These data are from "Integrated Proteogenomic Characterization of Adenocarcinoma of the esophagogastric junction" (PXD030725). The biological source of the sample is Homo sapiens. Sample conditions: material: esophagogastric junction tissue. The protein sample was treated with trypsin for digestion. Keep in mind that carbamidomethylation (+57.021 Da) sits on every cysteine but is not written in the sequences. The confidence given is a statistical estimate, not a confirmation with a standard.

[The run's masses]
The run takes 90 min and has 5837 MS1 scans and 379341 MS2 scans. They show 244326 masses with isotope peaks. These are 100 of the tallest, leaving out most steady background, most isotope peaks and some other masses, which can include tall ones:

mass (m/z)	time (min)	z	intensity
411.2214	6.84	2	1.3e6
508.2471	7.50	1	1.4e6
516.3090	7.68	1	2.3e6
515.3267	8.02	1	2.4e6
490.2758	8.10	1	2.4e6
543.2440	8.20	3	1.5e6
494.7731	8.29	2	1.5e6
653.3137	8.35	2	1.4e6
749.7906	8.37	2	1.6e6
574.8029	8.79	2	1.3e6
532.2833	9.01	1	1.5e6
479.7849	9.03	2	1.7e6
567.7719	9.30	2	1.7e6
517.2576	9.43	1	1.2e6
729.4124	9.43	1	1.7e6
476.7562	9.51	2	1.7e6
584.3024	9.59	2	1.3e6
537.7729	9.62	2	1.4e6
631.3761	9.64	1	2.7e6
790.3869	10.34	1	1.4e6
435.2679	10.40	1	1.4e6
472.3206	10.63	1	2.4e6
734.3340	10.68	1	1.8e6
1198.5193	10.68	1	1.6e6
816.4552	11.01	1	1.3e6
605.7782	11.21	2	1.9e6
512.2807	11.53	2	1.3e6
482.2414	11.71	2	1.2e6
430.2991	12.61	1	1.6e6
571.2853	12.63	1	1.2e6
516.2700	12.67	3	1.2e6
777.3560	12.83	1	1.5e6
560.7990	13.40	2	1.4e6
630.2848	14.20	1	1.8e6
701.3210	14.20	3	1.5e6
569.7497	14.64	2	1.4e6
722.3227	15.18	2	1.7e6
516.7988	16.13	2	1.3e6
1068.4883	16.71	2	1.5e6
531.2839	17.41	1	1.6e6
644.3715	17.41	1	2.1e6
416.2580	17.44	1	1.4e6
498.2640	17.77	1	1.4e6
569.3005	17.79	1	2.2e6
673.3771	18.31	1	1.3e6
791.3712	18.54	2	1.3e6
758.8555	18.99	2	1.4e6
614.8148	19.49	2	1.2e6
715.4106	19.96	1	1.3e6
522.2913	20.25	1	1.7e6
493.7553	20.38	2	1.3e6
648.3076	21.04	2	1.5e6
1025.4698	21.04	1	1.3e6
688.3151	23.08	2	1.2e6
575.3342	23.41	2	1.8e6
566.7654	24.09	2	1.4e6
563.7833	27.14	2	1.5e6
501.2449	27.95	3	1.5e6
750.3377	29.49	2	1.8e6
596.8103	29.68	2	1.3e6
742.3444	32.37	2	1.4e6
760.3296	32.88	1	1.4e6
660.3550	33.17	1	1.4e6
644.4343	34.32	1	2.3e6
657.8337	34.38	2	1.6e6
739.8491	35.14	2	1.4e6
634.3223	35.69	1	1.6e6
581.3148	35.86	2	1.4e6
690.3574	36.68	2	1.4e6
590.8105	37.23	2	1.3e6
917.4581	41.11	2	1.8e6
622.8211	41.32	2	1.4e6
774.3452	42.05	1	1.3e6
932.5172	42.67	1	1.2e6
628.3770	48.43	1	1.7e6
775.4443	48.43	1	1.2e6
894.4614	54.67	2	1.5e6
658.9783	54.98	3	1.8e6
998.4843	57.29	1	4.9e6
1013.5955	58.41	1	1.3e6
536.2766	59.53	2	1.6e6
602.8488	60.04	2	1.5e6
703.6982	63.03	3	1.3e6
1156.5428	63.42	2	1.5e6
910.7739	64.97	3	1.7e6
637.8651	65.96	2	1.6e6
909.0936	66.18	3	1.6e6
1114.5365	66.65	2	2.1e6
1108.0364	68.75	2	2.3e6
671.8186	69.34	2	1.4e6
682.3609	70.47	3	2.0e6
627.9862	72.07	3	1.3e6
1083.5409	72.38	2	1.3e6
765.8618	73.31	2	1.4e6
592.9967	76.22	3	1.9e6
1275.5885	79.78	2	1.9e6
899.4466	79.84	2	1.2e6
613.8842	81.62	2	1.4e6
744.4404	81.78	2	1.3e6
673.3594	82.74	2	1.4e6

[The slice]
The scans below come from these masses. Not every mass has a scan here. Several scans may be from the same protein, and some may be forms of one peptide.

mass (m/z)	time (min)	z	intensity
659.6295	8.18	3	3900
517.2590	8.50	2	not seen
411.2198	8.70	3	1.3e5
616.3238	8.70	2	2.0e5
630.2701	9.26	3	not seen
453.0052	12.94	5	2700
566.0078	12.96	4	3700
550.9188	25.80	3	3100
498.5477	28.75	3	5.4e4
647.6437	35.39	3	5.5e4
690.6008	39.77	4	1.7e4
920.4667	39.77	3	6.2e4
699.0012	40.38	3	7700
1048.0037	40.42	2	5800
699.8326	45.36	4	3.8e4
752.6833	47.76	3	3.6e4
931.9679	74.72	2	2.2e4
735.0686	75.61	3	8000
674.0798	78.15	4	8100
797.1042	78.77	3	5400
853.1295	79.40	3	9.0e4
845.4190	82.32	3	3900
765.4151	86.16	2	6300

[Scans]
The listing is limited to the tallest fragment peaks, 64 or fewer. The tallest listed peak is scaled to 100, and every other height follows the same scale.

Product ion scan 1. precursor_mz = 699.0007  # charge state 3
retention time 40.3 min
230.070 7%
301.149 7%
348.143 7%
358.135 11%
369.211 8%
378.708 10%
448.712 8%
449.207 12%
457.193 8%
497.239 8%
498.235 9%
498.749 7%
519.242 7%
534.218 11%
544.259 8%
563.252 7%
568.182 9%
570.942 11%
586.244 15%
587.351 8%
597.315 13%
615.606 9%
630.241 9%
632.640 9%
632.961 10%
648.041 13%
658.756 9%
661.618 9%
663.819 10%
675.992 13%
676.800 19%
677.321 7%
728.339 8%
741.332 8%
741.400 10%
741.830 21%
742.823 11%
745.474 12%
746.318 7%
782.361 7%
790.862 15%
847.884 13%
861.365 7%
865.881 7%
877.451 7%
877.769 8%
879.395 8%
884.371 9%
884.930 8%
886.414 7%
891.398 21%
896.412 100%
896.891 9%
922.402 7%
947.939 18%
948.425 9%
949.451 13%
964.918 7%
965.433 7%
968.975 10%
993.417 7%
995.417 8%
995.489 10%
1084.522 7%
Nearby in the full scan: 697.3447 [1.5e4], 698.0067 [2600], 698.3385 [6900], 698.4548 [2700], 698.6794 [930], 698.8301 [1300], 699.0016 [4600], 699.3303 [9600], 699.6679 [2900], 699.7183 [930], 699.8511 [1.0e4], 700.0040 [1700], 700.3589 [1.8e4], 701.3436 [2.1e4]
Annotated peaks: 301.15: internal SNV, 358.14: internal GDNA, 448.71: y7^2+, 597.32: b6-NH3, 676.80: y12^2+, 741.33: y13^2+, 782.36: y14-NH3^2+, 790.86: y14^2+, 847.88: y15^2+, 879.40: y7-NH3, 891.40: y16^2+, 896.41: y7, 947.94: y17^2+, 995.49: y8
Candidates:
#1 SLLSNVEGDNAVPMQHNNR 0.90

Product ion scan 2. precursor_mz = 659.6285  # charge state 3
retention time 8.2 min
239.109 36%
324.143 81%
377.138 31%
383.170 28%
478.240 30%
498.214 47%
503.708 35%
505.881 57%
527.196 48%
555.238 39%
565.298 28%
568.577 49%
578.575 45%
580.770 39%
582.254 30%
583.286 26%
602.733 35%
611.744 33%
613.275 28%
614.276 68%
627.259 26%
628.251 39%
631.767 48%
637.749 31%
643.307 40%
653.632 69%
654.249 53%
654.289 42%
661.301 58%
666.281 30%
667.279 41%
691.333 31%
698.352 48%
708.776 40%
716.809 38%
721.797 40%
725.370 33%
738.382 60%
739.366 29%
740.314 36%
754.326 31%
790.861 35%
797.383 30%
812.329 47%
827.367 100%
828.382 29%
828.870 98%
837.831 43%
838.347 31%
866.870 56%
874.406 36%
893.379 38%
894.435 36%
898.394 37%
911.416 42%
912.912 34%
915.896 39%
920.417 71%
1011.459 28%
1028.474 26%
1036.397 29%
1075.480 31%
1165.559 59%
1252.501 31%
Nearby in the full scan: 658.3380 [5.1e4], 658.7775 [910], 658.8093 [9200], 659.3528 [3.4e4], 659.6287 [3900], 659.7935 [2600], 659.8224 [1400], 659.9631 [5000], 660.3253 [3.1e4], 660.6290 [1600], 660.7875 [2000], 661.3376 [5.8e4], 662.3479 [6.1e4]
Annotated peaks: 324.14: b2, 503.71: b9^2+, 583.29: y11^2+, 602.73: b11-H2O^2+, 611.74: b11^2+, 653.63: p-H2O^3+, 721.80: b13-H2O^2+, 738.38: y7-NH3, 812.33: b7, 827.37: y16^2+, 911.42: y17-H2O^2+, 915.90: b17^2+, 920.42: y17^2+, 1011.46: y10-NH3, 1165.56: y11
Candidates:
#1 HWGSTNEHGSEHTVDGVK 0.70

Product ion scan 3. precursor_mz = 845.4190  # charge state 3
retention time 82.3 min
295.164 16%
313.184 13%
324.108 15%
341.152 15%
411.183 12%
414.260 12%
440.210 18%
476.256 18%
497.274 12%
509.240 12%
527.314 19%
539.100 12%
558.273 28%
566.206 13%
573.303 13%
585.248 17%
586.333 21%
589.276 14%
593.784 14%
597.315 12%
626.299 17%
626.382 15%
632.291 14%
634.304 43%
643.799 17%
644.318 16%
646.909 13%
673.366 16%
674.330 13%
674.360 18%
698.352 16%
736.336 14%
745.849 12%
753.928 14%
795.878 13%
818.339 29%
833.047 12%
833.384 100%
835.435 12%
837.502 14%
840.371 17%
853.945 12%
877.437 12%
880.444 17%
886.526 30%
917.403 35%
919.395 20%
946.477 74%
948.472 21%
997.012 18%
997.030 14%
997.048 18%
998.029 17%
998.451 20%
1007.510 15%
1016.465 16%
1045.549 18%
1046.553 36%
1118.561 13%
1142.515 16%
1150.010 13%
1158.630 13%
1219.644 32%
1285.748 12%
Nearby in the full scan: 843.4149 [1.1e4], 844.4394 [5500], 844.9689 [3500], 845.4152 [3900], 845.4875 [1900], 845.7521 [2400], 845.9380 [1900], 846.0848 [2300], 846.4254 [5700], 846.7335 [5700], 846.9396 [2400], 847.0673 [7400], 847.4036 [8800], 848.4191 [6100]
Annotated peaks: 313.18: b3, 411.18: b4-NH3, 586.33: y5, 673.37: y6, 818.34: b8, 833.38: y7, 917.40: b9, 946.48: y8, 998.45: b10-H2O, 1016.47: b10, 1045.55: y9, 1158.63: y10
Candidates:
#1 QLADGSMDVVVCTLVLCSVQSPR 0.90

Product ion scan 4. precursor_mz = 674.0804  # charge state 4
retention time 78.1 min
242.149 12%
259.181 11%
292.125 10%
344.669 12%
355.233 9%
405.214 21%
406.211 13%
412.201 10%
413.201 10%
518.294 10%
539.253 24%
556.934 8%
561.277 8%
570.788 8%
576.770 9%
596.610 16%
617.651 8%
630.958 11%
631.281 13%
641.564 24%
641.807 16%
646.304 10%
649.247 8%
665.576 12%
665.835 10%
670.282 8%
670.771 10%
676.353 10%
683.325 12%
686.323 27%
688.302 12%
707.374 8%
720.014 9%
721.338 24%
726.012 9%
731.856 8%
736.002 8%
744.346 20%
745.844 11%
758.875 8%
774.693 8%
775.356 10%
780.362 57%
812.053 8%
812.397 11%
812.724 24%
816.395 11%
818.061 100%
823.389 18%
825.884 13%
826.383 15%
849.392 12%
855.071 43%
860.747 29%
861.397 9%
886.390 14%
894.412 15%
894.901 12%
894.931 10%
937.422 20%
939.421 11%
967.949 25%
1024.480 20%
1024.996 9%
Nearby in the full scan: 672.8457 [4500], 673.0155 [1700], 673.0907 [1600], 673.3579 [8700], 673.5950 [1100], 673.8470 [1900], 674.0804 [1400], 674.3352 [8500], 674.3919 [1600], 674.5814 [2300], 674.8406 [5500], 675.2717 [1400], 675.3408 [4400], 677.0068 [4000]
Annotated peaks: 242.15: b2, 355.23: b3, 405.21: internal QLY, 412.20: y7^2+, 518.29: b4, 539.25: y5, 561.28: internal LFHY, 596.61: y14^3+, 683.33: y16^3+, 686.32: y6, 726.01: y17^3+, 744.35: y12^2+, 780.36: y18^3+, 818.06: y19^3+, 823.39: y7, 825.88: y13^2+, 826.38: y13^2+ iso1, 860.75: y20^3+, 894.41: y14^2+, 937.42: y8, 967.95: y15^2+, 1024.48: y16^2+
Candidates:
#1 LQLYQLFHYLNHWNHFGSGYR 0.99

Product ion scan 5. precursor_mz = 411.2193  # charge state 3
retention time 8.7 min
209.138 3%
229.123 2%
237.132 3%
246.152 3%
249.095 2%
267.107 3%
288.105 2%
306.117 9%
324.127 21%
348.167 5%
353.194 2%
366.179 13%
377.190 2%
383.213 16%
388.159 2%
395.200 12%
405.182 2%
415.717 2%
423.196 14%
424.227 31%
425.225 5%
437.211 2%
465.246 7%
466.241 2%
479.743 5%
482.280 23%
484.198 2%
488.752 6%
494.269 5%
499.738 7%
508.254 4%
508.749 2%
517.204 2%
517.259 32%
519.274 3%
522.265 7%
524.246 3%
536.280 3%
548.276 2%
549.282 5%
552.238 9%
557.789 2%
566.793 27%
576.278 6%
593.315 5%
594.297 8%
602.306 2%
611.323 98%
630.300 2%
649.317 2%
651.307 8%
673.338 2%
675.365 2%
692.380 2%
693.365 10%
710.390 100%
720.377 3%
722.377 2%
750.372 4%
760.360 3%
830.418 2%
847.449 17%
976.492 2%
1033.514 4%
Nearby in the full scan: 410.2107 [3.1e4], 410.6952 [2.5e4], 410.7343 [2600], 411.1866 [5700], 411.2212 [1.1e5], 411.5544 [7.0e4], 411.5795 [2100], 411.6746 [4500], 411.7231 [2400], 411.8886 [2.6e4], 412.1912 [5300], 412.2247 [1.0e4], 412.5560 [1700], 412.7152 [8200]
Annotated peaks: 209.14: internal HV-CO, 237.13: internal HV, 246.15: y2, 249.10: internal EH-H2O, 267.11: internal EH, 306.12: internal GEH-H2O, 324.13: internal GEH, 383.21: y3, 415.72: y7-NH3^2+, 423.20: internal VGEH, 424.23: y7^2+, 425.23: b8^2+, 437.21: internal EVHA, 465.25: internal HVEV, 479.74: y8-H2O^2+, 482.28: y4, 488.75: y8^2+, 494.27: a5, 508.25: y9-H2O^2+, 508.75: y9-NH3^2+, 517.26: y9^2+, 522.27: b5, 557.79: y10-H2O^2+, 566.79: y10^2+, 593.32: y5-H2O, 594.30: y5-NH3, 611.32: y5, 692.38: y6-H2O, 693.37: y6-NH3, 710.39: y6, 722.38: a7, 750.37: b7, 830.42: y7-NH3, 847.45: y7, 976.49: y8, 1033.51: y9
Candidates:
#1 VVGEHVEVHAR 0.99

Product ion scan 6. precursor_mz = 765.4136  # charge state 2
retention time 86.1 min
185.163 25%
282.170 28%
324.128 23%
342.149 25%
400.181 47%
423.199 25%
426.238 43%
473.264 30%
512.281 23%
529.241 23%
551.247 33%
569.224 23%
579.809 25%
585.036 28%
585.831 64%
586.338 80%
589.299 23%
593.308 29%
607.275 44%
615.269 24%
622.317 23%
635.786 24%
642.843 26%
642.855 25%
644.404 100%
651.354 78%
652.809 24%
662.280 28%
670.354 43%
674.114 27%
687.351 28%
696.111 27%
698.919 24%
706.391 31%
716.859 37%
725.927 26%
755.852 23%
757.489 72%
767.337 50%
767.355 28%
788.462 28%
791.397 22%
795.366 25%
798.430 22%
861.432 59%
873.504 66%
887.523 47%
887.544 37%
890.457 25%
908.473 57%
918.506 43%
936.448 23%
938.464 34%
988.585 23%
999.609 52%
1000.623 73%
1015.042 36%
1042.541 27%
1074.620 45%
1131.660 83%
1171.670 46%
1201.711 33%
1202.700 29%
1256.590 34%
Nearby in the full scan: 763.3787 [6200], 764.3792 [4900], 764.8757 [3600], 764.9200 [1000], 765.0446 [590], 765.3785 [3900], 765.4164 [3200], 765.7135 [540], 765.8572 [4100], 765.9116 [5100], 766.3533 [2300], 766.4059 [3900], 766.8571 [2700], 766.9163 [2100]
Annotated peaks: 400.18: b5, 644.40: y6, 757.49: y7, 999.61: y9, 1042.54: b11, 1201.71: y11
Candidates:
#1 AEGAAMLELVGSILR 0.90

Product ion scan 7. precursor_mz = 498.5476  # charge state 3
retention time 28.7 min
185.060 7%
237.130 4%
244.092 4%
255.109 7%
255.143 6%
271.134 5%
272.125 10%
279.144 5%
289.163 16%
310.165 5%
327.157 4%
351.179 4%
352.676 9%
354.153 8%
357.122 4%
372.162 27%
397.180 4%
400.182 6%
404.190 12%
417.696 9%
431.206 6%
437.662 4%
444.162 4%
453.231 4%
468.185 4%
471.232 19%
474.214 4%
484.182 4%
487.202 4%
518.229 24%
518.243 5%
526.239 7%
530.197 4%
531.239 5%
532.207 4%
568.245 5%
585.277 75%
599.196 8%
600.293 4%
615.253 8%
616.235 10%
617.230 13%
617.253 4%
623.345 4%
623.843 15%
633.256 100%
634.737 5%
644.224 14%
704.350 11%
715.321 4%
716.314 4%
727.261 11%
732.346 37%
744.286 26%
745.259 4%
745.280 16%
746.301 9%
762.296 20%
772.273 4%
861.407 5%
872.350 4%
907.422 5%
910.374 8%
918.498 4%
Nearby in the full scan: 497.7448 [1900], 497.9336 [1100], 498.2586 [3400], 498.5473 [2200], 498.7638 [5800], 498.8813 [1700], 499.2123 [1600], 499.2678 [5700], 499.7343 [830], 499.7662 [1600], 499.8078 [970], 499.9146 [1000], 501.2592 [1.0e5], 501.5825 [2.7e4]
Annotated peaks: 289.16: y2, 351.18: internal HVN, 354.15: b3-H2O, 372.16: b3, 404.19: y3, 431.21: b7^2+, 453.23: b4-H2O, 471.23: b4, 518.23: y4, 568.25: b5-NH3, 585.28: b5, 615.25: y5-H2O, 616.24: y5-NH3, 633.26: y5, 704.35: a6, 715.32: b6-NH3, 732.35: b6, 744.29: y6-H2O, 745.28: y6-NH3, 762.30: y6
Candidates:
#1 SFHVNFEDNDNR 0.99

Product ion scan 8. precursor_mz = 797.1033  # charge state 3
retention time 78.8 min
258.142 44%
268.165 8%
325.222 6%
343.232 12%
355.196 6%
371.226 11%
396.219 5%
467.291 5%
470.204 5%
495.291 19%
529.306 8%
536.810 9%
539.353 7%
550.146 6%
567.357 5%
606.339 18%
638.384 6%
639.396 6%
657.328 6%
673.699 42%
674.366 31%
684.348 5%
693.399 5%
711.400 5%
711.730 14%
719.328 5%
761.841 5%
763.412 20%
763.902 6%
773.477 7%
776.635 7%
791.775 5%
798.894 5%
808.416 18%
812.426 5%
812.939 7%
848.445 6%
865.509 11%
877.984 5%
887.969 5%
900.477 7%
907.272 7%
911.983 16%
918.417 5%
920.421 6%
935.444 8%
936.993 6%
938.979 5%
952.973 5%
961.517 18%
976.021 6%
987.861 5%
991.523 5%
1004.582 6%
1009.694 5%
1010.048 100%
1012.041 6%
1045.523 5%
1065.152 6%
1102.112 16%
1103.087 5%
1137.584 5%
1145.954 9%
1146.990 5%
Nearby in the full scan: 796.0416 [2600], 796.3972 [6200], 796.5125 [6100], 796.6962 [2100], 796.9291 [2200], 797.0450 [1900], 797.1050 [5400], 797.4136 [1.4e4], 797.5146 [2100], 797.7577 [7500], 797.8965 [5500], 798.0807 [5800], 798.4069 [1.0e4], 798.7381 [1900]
Annotated peaks: 258.14: b3, 268.17: internal PVA, 343.23: a4, 371.23: b4, 396.22: internal PVAQ, 495.29: internal PVAQV, 529.31: y9^2+, 539.35: a6, 567.36: b6, 606.34: y11^2+, 638.38: b7, 773.48: y7, 812.43: y15^2+, 865.51: b9, 911.98: y17^2+, 961.52: y18^2+, 1010.05: y19^2+, 1102.11: y21^2+
Candidates:
#1 SVALPVAQVPTDPGHFSVLLDVK 0.99

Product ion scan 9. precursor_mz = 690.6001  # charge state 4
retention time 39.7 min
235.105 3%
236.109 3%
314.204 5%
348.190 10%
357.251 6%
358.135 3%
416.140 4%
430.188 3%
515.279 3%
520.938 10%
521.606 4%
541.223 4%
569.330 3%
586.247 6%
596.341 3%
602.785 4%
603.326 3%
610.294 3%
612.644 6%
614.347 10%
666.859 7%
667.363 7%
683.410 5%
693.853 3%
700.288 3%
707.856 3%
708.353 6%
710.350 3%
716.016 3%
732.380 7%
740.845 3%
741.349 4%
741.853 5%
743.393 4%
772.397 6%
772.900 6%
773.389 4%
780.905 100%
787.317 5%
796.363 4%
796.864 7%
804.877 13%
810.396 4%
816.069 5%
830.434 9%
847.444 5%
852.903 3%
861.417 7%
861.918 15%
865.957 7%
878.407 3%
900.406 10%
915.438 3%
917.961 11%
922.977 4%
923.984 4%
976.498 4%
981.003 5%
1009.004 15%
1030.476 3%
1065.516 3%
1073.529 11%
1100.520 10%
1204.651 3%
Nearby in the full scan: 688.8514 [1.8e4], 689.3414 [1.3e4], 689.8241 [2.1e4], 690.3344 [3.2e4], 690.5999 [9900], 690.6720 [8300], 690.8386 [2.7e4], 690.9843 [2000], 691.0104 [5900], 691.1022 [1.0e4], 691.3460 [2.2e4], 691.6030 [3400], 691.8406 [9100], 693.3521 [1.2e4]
Against scan 1, this peptide measures about 664.39 Da heavier. Shifted by that mass, divided by the ion's charge: scan 1's y7^2+ to 780.91 (y13^2+ here), y12^2+ to 1009.00 (y18^2+ here), y13^2+ to 1073.53 (y19^2+ here).
Annotated peaks: 314.20: b3, 357.25: y3, 358.14: internal GDNA, 416.14: internal EGDN, 515.28: b5, 520.94: y13^3+, 569.33: y5-NH3, 596.34: b6-H2O, 614.35: b6, 666.86: y11^2+, 667.36: y11^2+ iso1, 683.41: y6, 716.02: y19^3+, 732.38: y12^2+, 743.39: b7, 772.40: y13-NH3^2+, 772.90: y13-NH3^2+ iso1, 780.91: y13^2+, 816.07: y22^3+, 830.43: y14^2+, 865.96: y15^2+, 915.44: b9, 922.98: y16^2+, 1009.00: y18^2+, 1030.48: b19-NH3^2+, 1073.53: y19^2+, 1100.52: b11, 1204.65: y10
Candidates:
#1 SLLSNVEGDNAVPMQHNNRPTQPLK 0.99

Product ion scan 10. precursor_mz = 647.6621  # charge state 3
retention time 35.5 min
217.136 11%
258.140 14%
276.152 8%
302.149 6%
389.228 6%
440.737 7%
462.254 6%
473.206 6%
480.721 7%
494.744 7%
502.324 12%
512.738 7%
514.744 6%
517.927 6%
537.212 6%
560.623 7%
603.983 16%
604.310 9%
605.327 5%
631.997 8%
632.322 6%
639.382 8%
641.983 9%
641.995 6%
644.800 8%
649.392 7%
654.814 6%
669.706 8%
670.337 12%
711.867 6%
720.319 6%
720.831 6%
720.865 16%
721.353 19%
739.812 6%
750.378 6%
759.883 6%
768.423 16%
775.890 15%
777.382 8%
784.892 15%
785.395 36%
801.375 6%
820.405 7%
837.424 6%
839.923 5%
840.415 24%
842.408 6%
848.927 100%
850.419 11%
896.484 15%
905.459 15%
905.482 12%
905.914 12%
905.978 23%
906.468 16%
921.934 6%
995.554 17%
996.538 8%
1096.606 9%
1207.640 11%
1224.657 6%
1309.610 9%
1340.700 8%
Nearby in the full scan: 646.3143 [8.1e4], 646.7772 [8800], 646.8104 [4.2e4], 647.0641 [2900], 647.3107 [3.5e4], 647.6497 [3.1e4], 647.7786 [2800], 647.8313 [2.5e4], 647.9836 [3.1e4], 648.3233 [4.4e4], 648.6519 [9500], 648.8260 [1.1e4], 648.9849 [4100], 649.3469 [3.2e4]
Annotated peaks: no ion series assigned
Candidates: no confident match

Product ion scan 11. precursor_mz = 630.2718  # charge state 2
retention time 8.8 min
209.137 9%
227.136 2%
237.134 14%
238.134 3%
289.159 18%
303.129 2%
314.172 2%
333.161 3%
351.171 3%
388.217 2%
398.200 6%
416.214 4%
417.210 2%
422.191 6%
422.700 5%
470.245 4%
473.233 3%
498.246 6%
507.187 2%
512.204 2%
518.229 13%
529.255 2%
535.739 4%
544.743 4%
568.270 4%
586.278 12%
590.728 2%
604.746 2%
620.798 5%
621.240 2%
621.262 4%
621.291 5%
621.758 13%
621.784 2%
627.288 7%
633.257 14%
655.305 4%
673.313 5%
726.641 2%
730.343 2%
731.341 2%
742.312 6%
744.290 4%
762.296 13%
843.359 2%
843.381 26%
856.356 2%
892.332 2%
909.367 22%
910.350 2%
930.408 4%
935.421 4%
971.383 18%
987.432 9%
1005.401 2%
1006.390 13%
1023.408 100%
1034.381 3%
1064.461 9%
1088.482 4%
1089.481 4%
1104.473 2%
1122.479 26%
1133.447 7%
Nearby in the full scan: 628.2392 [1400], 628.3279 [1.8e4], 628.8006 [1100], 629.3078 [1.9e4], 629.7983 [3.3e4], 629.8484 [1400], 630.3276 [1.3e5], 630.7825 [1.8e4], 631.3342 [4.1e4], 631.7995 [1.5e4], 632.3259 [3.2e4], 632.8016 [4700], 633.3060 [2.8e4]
Relative to scan 7, this peptide measures about 234.09 Da lighter. Shared peaks include scan 7's y2, y4, y5 and y6. Shifted by that mass: that scan's b4 to 237.13 (b2 here), b6 to 498.25 (b4 here).
Annotated peaks: 209.14: a2, 237.13: b2, 289.16: y2, 333.16: b3-H2O, 351.17: b3, 498.25: b4, 512.20: y8^2+, 518.23: y4, 621.26: p-H2O^2+, 621.76: p-NH3^2+, 627.29: b5, 633.26: y5, 742.31: b6, 744.29: y6-H2O, 762.30: y6, 856.36: b7, 892.33: y7-NH3, 909.37: y7, 971.38: b8, 1005.40: y8-H2O, 1006.39: y8-NH3, 1023.41: y8, 1104.47: y9-H2O, 1122.48: y9
Candidates:
#1 HVNFEDNDNR 0.99

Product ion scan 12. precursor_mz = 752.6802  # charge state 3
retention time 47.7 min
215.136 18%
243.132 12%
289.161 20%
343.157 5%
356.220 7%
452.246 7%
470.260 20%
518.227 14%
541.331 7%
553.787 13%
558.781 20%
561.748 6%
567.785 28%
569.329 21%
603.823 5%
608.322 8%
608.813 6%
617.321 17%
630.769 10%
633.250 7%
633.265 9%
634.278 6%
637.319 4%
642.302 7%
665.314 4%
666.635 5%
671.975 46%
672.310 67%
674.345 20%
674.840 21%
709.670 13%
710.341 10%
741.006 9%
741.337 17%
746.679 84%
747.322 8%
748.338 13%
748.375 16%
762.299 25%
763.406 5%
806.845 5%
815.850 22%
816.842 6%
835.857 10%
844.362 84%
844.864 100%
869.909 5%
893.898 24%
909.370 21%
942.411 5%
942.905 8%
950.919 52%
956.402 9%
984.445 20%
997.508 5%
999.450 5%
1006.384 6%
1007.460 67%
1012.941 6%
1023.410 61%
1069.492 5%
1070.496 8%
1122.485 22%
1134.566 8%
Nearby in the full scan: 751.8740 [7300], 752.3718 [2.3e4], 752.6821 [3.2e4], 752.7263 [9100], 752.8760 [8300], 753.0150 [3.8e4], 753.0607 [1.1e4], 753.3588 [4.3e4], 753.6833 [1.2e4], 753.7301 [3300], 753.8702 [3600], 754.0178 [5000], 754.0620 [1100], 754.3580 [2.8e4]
Relative to scan 7, this peptide measures about 762.40 Da heavier. The peaks in common include scan 7's y2, y4, y5 and y6. Moved by the same mass: that scan's b3 to 1134.57 (b10 here).
Annotated peaks: 215.14: a2, 243.13: b2, 289.16: y2, 356.22: b3, 452.25: b4-H2O, 470.26: b4, 518.23: y4, 541.33: a5, 558.78: b10-H2O^2+, 561.75: y9^2+, 567.79: b10^2+, 569.33: b5, 608.32: b11-H2O^2+, 608.81: b11-NH3^2+, 617.32: b11^2+, 633.27: y5, 634.28: y16^3+, 671.98: y17^3+, 672.31: y17^3+ iso1, 674.35: b12^2+, 674.84: b12^2+ iso1, 709.67: y18^3+, 746.68: p-H2O^3+, 747.32: y12^2+, 762.30: y6, 763.41: b7, 806.85: y13-H2O^2+, 815.85: y13^2+, 835.86: y14-NH3^2+, 844.36: y14^2+, 844.86: y14^2+ iso1, 869.91: b15^2+, 893.90: y15^2+, 909.37: y7, 942.41: y16-NH3^2+, 942.91: y16-NH3^2+ iso1, 950.92: y16^2+, 984.45: b17^2+, 997.51: b9, 1006.38: y8-NH3, 1007.46: y17^2+, 1023.41: y8, 1122.49: y9, 1134.57: b10
Candidates:
#1 EIINVGHSFHVNFEDNDNR 0.99

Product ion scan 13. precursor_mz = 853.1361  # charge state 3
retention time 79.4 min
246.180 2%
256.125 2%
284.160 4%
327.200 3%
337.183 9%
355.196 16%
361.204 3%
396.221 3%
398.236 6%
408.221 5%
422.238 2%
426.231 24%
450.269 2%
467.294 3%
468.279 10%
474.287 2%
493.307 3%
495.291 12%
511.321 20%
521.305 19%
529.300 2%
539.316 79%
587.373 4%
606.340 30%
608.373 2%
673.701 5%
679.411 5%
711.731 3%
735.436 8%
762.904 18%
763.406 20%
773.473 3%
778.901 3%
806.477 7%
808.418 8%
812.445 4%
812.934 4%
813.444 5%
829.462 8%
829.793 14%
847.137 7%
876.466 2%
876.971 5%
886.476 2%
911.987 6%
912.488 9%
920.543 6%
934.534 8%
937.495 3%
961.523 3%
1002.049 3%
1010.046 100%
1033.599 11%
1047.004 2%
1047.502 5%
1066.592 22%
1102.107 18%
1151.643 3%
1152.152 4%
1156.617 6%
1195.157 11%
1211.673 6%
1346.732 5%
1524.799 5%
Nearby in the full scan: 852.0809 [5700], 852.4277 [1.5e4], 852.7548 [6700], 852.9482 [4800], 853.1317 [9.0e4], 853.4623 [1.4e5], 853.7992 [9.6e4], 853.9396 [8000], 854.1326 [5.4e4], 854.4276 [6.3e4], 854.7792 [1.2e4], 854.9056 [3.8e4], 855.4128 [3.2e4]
Against scan 8, the neutral mass is about 168.10 Da heavier. Shared peaks include that scan's y7, y9^2+, y11^2+, y15^2+, y17^2+, y18^2+, y19^2+ and y21^2+. Shifted by that mass: that scan's b3 to 426.23 (b5 here), b4 to 539.32 (b6 here), b7 to 806.48 (b9 here), b9 to 1033.60 (b11 here).
Annotated peaks: 246.18: y2, 256.13: b3, 284.16: internal PSV, 327.20: a4, 337.18: b4-H2O, 355.20: b4, 361.20: y3, 396.22: internal PVAQ, 398.24: a5, 408.22: b5-H2O, 426.23: b5, 468.28: internal PSVAL, 474.29: y4, 495.29: internal PVAQV, 511.32: a6, 521.31: b6-H2O, 529.30: y9^2+, 539.32: b6, 587.37: y5, 606.34: y11^2+, 735.44: b8, 762.90: y14^2+, 763.41: y14^2+ iso1, 773.47: y7, 806.48: b9, 812.45: y15^2+, 829.46: y24^3+, 829.79: y24^3+ iso1, 847.14: p-H2O^3+, 876.47: y16^2+, 911.99: y17^2+, 912.49: y17^2+ iso1, 920.54: y8, 934.53: b10, 961.52: y18^2+, 1010.05: y19^2+, 1033.60: b11, 1066.59: y20^2+, 1102.11: y21^2+, 1151.64: y22^2+, 1152.15: y22^2+ iso1, 1156.62: b23^2+, 1195.16: y23^2+, 1211.67: y11, 1346.73: b14, 1524.80: y14
Candidates:
#1 APSVALPVAQVPTDPGHFSVLLDVK 0.99

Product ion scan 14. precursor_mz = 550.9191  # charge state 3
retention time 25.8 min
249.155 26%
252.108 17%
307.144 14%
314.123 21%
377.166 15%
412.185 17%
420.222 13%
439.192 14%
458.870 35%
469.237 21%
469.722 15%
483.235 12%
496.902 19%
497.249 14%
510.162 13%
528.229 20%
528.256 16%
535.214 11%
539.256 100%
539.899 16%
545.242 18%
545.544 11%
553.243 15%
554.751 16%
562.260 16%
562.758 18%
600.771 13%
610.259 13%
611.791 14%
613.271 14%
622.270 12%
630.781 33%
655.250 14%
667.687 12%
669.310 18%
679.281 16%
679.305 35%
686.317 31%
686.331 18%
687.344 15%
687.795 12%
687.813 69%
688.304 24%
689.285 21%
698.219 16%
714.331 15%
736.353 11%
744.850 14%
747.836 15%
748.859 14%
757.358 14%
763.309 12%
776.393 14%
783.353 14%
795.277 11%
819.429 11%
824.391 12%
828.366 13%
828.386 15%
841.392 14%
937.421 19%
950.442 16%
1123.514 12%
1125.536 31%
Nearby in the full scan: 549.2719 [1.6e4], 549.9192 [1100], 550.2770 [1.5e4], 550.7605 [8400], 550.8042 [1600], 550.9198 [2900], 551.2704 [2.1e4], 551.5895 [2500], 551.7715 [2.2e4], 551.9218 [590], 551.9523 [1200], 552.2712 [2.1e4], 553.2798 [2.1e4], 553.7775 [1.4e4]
Relative to scan 4, the neutral mass is about 1042.56 Da lighter. Recurring here: scan 4's y5, y6 and y8.
Annotated peaks: 528.26: b4, 539.26: y5, 545.24: p-NH3^3+, 553.24: y9-H2O^2+, 562.26: y9^2+, 562.76: y9^2+ iso1, 622.27: y10-NH3^2+, 630.78: y10^2+, 669.31: y6-NH3, 679.31: y11-NH3^2+, 686.33: y6, 687.81: y11^2+, 714.33: b5, 828.39: b6, 937.42: y8, 1123.51: y9
Candidates:
#1 YLNHWNHFGSGYR 0.99

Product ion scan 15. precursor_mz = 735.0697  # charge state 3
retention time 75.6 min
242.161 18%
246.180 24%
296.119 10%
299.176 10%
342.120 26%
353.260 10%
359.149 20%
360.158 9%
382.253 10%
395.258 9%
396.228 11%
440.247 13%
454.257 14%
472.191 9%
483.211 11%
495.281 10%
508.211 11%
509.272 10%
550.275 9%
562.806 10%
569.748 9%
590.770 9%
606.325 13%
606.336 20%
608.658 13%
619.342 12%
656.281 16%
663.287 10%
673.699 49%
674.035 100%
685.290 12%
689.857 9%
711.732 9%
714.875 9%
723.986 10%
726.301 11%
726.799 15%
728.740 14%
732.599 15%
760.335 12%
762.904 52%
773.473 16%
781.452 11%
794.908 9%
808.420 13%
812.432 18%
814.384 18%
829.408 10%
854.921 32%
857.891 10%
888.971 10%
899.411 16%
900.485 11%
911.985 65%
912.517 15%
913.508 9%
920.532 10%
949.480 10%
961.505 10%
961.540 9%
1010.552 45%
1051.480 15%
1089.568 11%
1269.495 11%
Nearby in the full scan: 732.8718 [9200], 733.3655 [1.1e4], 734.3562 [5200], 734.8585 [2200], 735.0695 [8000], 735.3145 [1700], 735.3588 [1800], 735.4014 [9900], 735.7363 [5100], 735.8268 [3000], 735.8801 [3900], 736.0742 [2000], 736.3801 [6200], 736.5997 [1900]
Relative to scan 8, this peptide measures about 186.10 Da lighter. The peaks in common include scan 8's y7, y11^2+, y15^2+ and y17^2+.
Annotated peaks: 246.18: y2, 606.34: y11^2+, 673.70: y19^3+, 674.04: y19^3+ iso1, 762.90: y14^2+, 773.47: y7, 812.43: y15^2+, 911.99: y17^2+, 913.51: b18-NH3^2+, 920.53: y8, 961.54: y18^2+
Candidates:
#1 ALPVAQVPTDPGHFSVLLDVK 0.90

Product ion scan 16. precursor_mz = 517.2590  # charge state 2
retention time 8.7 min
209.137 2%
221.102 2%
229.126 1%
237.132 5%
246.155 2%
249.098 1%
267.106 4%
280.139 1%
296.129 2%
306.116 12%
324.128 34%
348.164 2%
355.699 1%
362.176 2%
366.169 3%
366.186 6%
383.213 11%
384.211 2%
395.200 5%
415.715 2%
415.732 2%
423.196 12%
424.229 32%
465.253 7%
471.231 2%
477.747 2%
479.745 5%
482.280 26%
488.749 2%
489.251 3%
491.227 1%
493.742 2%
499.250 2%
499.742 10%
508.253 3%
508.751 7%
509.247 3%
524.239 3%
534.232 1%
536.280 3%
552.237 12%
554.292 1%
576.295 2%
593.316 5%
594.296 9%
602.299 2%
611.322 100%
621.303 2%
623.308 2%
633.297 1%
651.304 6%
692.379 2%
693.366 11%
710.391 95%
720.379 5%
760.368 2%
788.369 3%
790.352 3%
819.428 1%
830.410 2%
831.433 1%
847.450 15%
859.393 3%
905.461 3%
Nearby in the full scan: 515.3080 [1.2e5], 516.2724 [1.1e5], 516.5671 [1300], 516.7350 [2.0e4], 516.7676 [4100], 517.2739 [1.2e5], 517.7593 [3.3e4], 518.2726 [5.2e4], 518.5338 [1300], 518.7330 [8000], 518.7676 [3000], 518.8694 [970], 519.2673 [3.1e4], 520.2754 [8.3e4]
Relative to scan 5, the neutral mass is about 198.13 Da lighter. Recurring here: that scan's y2, y3, y4, y5, y6, y7, y7^2+ and y8^2+. Moved by the same mass: scan 5's b5 to 324.13 (b3 here), b7 to 552.24 (b5 here).
Annotated peaks: 209.14: internal HV-CO, 229.13: y2-NH3, 237.13: internal HV, 246.16: y2, 249.10: internal EH-H2O, 267.11: internal EH, 306.12: b3-H2O, 324.13: b3, 355.70: y6^2+, 366.19: y3-NH3, 383.21: y3, 395.20: a4, 415.72: y7-NH3^2+, 423.20: b4, 424.23: y7^2+, 465.25: y4-NH3, 479.75: y8-H2O^2+, 482.28: y4, 488.75: y8^2+, 508.25: p-H2O^2+, 534.23: b5-H2O, 552.24: b5, 593.32: y5-H2O, 594.30: y5-NH3, 611.32: y5, 623.31: a6, 633.30: b6-H2O, 651.30: b6, 692.38: y6-H2O, 693.37: y6-NH3, 710.39: y6, 760.37: a7, 788.37: b7, 847.45: y7, 859.39: b8
Candidates:
#1 GEHVEVHAR 0.99

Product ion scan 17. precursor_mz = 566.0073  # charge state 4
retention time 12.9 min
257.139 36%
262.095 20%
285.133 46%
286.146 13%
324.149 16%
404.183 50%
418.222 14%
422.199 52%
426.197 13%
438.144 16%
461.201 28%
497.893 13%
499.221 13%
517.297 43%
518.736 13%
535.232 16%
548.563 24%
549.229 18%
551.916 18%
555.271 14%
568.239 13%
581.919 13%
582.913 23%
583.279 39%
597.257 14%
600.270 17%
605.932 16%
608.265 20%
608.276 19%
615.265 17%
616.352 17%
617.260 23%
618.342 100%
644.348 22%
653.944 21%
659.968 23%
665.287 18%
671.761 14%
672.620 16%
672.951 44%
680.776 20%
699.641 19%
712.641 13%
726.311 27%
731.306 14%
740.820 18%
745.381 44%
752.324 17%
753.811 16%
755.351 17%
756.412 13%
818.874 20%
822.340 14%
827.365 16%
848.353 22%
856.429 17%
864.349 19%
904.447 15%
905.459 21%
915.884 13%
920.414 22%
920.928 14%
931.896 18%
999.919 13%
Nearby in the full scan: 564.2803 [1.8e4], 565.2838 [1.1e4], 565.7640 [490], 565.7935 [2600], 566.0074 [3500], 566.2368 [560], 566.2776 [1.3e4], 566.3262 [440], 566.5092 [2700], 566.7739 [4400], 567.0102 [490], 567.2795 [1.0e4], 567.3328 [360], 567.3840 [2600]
Annotated peaks: 257.14: a2, 285.13: b2, 324.15: b5-H2O^2+, 404.18: b3-H2O, 418.22: y4, 422.20: b3, 517.30: y5, 548.56: b14^3+, 551.92: y16^3+, 583.28: y11^2+, 608.27: b10-H2O^2+, 608.28: b4, 615.27: b16^3+, 617.26: b10^2+, 618.34: y6, 665.29: b5, 672.62: b18^3+, 680.78: b12-NH3^2+, 752.32: b6, 753.81: b13^2+, 755.35: y14^2+, 818.87: y16-NH3^2+, 822.34: b14^2+, 827.37: y16^2+, 864.35: b15-NH3^2+, 920.41: y17^2+, 999.92: b18-NH3^2+
Candidates:
#1 HFHWGSTNEHGSEHTVDGVK 0.99

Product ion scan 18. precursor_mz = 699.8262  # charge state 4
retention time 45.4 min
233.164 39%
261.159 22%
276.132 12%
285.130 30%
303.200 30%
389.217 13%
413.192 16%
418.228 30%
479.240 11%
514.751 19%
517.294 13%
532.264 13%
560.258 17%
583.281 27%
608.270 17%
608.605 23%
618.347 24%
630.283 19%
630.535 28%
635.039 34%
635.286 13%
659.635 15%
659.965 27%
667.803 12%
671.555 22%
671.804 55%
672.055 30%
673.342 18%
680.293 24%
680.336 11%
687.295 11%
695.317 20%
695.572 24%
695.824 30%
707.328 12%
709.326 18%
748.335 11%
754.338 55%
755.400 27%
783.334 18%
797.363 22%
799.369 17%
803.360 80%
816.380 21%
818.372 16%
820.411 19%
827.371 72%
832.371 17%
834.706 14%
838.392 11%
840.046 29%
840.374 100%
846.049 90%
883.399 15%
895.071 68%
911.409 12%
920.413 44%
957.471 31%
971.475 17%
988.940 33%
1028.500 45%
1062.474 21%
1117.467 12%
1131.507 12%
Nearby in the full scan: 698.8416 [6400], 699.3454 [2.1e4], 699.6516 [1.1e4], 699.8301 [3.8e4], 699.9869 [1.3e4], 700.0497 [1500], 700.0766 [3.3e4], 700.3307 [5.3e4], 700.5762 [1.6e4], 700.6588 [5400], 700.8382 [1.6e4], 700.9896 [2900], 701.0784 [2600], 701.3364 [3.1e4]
Against scan 17, the neutral mass is about 535.28 Da heavier. Recurring here: scan 17's y4, y5, y6, y11^2+, y16^2+ and y17^2+. Shifted by that mass: scan 17's b2 to 820.41 (b6 here), b3 to 957.47 (b7 here).
Annotated peaks: 233.16: a2, 261.16: b2, 276.13: internal FQ, 303.20: y3, 389.22: b3, 413.19: internal QFH, 418.23: y4, 479.24: b7^2+, 514.75: y10^2+, 517.29: y5, 560.26: internal FQFH, 583.28: y11^2+, 608.27: internal HFHW, 618.35: y6, 659.64: y18^3+, 659.97: y18^3+ iso1, 671.56: y23^4+, 671.80: y23^4+ iso1, 672.06: y23^4+ iso2, 673.34: b5, 695.32: p-H2O^4+, 695.57: p-NH3^4+, 695.82: y13-H2O^2+, 754.34: y20^3+, 755.40: y7, 803.36: y21^3+, 818.37: y16-H2O^2+, 820.41: b6, 827.37: y16^2+, 846.05: y22^3+, 895.07: y23^3+, 911.41: y17-H2O^2+, 920.41: y17^2+, 957.47: b7, 971.48: y9, 988.94: y18^2+, 1028.50: y10, 1062.47: y19^2+, 1131.51: b19-H2O^2+
Candidates:
#1 LFQFHFHWGSTNEHGSEHTVDGVK 0.99

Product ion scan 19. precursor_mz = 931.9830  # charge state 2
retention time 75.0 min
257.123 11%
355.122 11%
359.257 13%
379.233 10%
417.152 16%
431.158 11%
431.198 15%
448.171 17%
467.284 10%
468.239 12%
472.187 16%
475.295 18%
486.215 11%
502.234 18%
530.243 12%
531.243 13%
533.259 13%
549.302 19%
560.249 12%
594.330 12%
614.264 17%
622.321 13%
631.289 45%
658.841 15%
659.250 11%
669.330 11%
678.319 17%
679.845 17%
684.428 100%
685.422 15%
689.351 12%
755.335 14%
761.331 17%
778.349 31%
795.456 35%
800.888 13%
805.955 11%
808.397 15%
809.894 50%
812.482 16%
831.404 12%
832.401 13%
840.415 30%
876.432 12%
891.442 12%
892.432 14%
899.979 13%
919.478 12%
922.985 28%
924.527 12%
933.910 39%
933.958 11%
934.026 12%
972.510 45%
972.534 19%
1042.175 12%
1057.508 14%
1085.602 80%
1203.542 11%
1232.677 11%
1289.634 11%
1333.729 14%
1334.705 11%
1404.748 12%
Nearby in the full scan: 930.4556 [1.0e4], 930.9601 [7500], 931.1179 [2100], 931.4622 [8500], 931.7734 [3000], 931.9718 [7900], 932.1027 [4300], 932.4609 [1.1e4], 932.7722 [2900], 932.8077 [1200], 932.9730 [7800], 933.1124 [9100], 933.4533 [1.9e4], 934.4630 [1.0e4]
Annotated peaks: 530.24: b6, 631.29: b7, 658.84: y11-NH3^2+, 684.43: y6, 778.35: b8, 795.46: y7-NH3, 812.48: y7, 831.40: y15-NH3^2+, 891.44: b9, 922.99: p-H2O^2+, 972.51: y8, 1085.60: y9, 1232.68: y10, 1333.73: y11, 1404.75: y12
Candidates:
#1 IAGGCATFLCQPLDVLK 0.90

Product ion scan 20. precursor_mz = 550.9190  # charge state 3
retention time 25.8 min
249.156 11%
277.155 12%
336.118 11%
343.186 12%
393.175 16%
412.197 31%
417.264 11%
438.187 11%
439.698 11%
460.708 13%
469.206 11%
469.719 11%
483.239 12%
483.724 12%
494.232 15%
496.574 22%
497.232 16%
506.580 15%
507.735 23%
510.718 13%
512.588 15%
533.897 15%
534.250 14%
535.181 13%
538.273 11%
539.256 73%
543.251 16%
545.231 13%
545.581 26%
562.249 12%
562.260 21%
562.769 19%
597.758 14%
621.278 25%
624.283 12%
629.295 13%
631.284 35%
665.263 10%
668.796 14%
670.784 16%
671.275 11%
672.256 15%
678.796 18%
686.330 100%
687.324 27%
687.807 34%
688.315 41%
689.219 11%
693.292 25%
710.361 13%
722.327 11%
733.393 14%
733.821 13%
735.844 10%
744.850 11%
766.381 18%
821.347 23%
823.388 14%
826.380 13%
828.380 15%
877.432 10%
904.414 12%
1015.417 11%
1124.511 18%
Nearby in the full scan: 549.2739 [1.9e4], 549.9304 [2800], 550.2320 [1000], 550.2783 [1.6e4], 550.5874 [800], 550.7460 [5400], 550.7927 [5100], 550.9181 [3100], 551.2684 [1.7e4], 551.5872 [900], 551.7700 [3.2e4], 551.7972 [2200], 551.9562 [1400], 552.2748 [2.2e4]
Same precursor as scan 14 and at about the same time. Shared peaks include scan 14's b6, y5, y6, y9^2+ and y11^2+.
Annotated peaks: 249.16: a2, 277.16: b2, 412.20: y7^2+, 438.19: internal NHW, 460.71: y8-NH3^2+, 496.57: y12^3+, 539.26: y5, 562.26: y9^2+, 678.80: y11-H2O^2+, 686.33: y6, 687.81: y11^2+, 688.32: y11^2+ iso1, 735.84: y12-NH3^2+, 823.39: y7, 828.38: b6
Candidates:
#1 YLNHWNHFGSGYR 0.80

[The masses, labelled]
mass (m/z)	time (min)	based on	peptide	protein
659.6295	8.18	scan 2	HWGSTNEHGSEHTVDGVK (uncertain)	CA1, if the peptide is right
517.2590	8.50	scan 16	GEHVEVHAR	HSPB6
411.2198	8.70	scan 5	VVGEHVEVHAR	HSPB6
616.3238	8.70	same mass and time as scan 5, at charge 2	VVGEHVEVHAR	HSPB6
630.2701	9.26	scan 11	HVNFEDNDNR	CA1
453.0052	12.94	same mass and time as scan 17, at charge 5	HFHWGSTNEHGSEHTVDGVK	CA1
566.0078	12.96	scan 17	HFHWGSTNEHGSEHTVDGVK	CA1
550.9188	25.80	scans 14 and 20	YLNHWNHFGSGYR	FN3KRP
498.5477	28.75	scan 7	SFHVNFEDNDNR	CA1
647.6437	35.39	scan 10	unassigned	-
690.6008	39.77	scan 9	SLLSNVEGDNAVPMQHNNRPTQPLK	CA1
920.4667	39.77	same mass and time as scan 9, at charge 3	SLLSNVEGDNAVPMQHNNRPTQPLK	CA1
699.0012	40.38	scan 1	SLLSNVEGDNAVPMQHNNR	CA1
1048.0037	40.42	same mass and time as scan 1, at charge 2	SLLSNVEGDNAVPMQHNNR	CA1
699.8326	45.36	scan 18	LFQFHFHWGSTNEHGSEHTVDGVK	CA1
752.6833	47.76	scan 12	EIINVGHSFHVNFEDNDNR	CA1
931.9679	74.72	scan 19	IAGGCATFLCQPLDVLK	SLC25A10
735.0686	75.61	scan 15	ALPVAQVPTDPGHFSVLLDVK	HSPB6
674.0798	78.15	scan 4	LQLYQLFHYLNHWNHFGSGYR	FN3KRP
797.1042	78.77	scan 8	SVALPVAQVPTDPGHFSVLLDVK	HSPB6
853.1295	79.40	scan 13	APSVALPVAQVPTDPGHFSVLLDVK	HSPB6
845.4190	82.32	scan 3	QLADGSMDVVVCTLVLCSVQSPR	TMT1B
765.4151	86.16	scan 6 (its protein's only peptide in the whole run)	AEGAAMLELVGSILR	TUT1 (rests on one peptide)

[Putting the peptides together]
- Scans 1, 7, 9, 11, 12, 17 and 18: 7 peptides of Carbonic anhydrase 1 (CA1, P00915). These scans cover residues 59-77, 91-114 and 229-253 of its 261 residues. Scan 2 may belong here too.
- Scans 4 and 14: 2 peptides of Ketosamine-3-kinase (FN3KRP, Q9HA64). These scans cover residues 277-297 of its 309 residues. Scan 20 may belong here too.
- Scans 5, 8, 13, 15 and 16: 5 peptides of Heat shock protein beta-6 (HSPB6, O14558). These scans cover residues 57-81 and 92-102 of its 160 residues.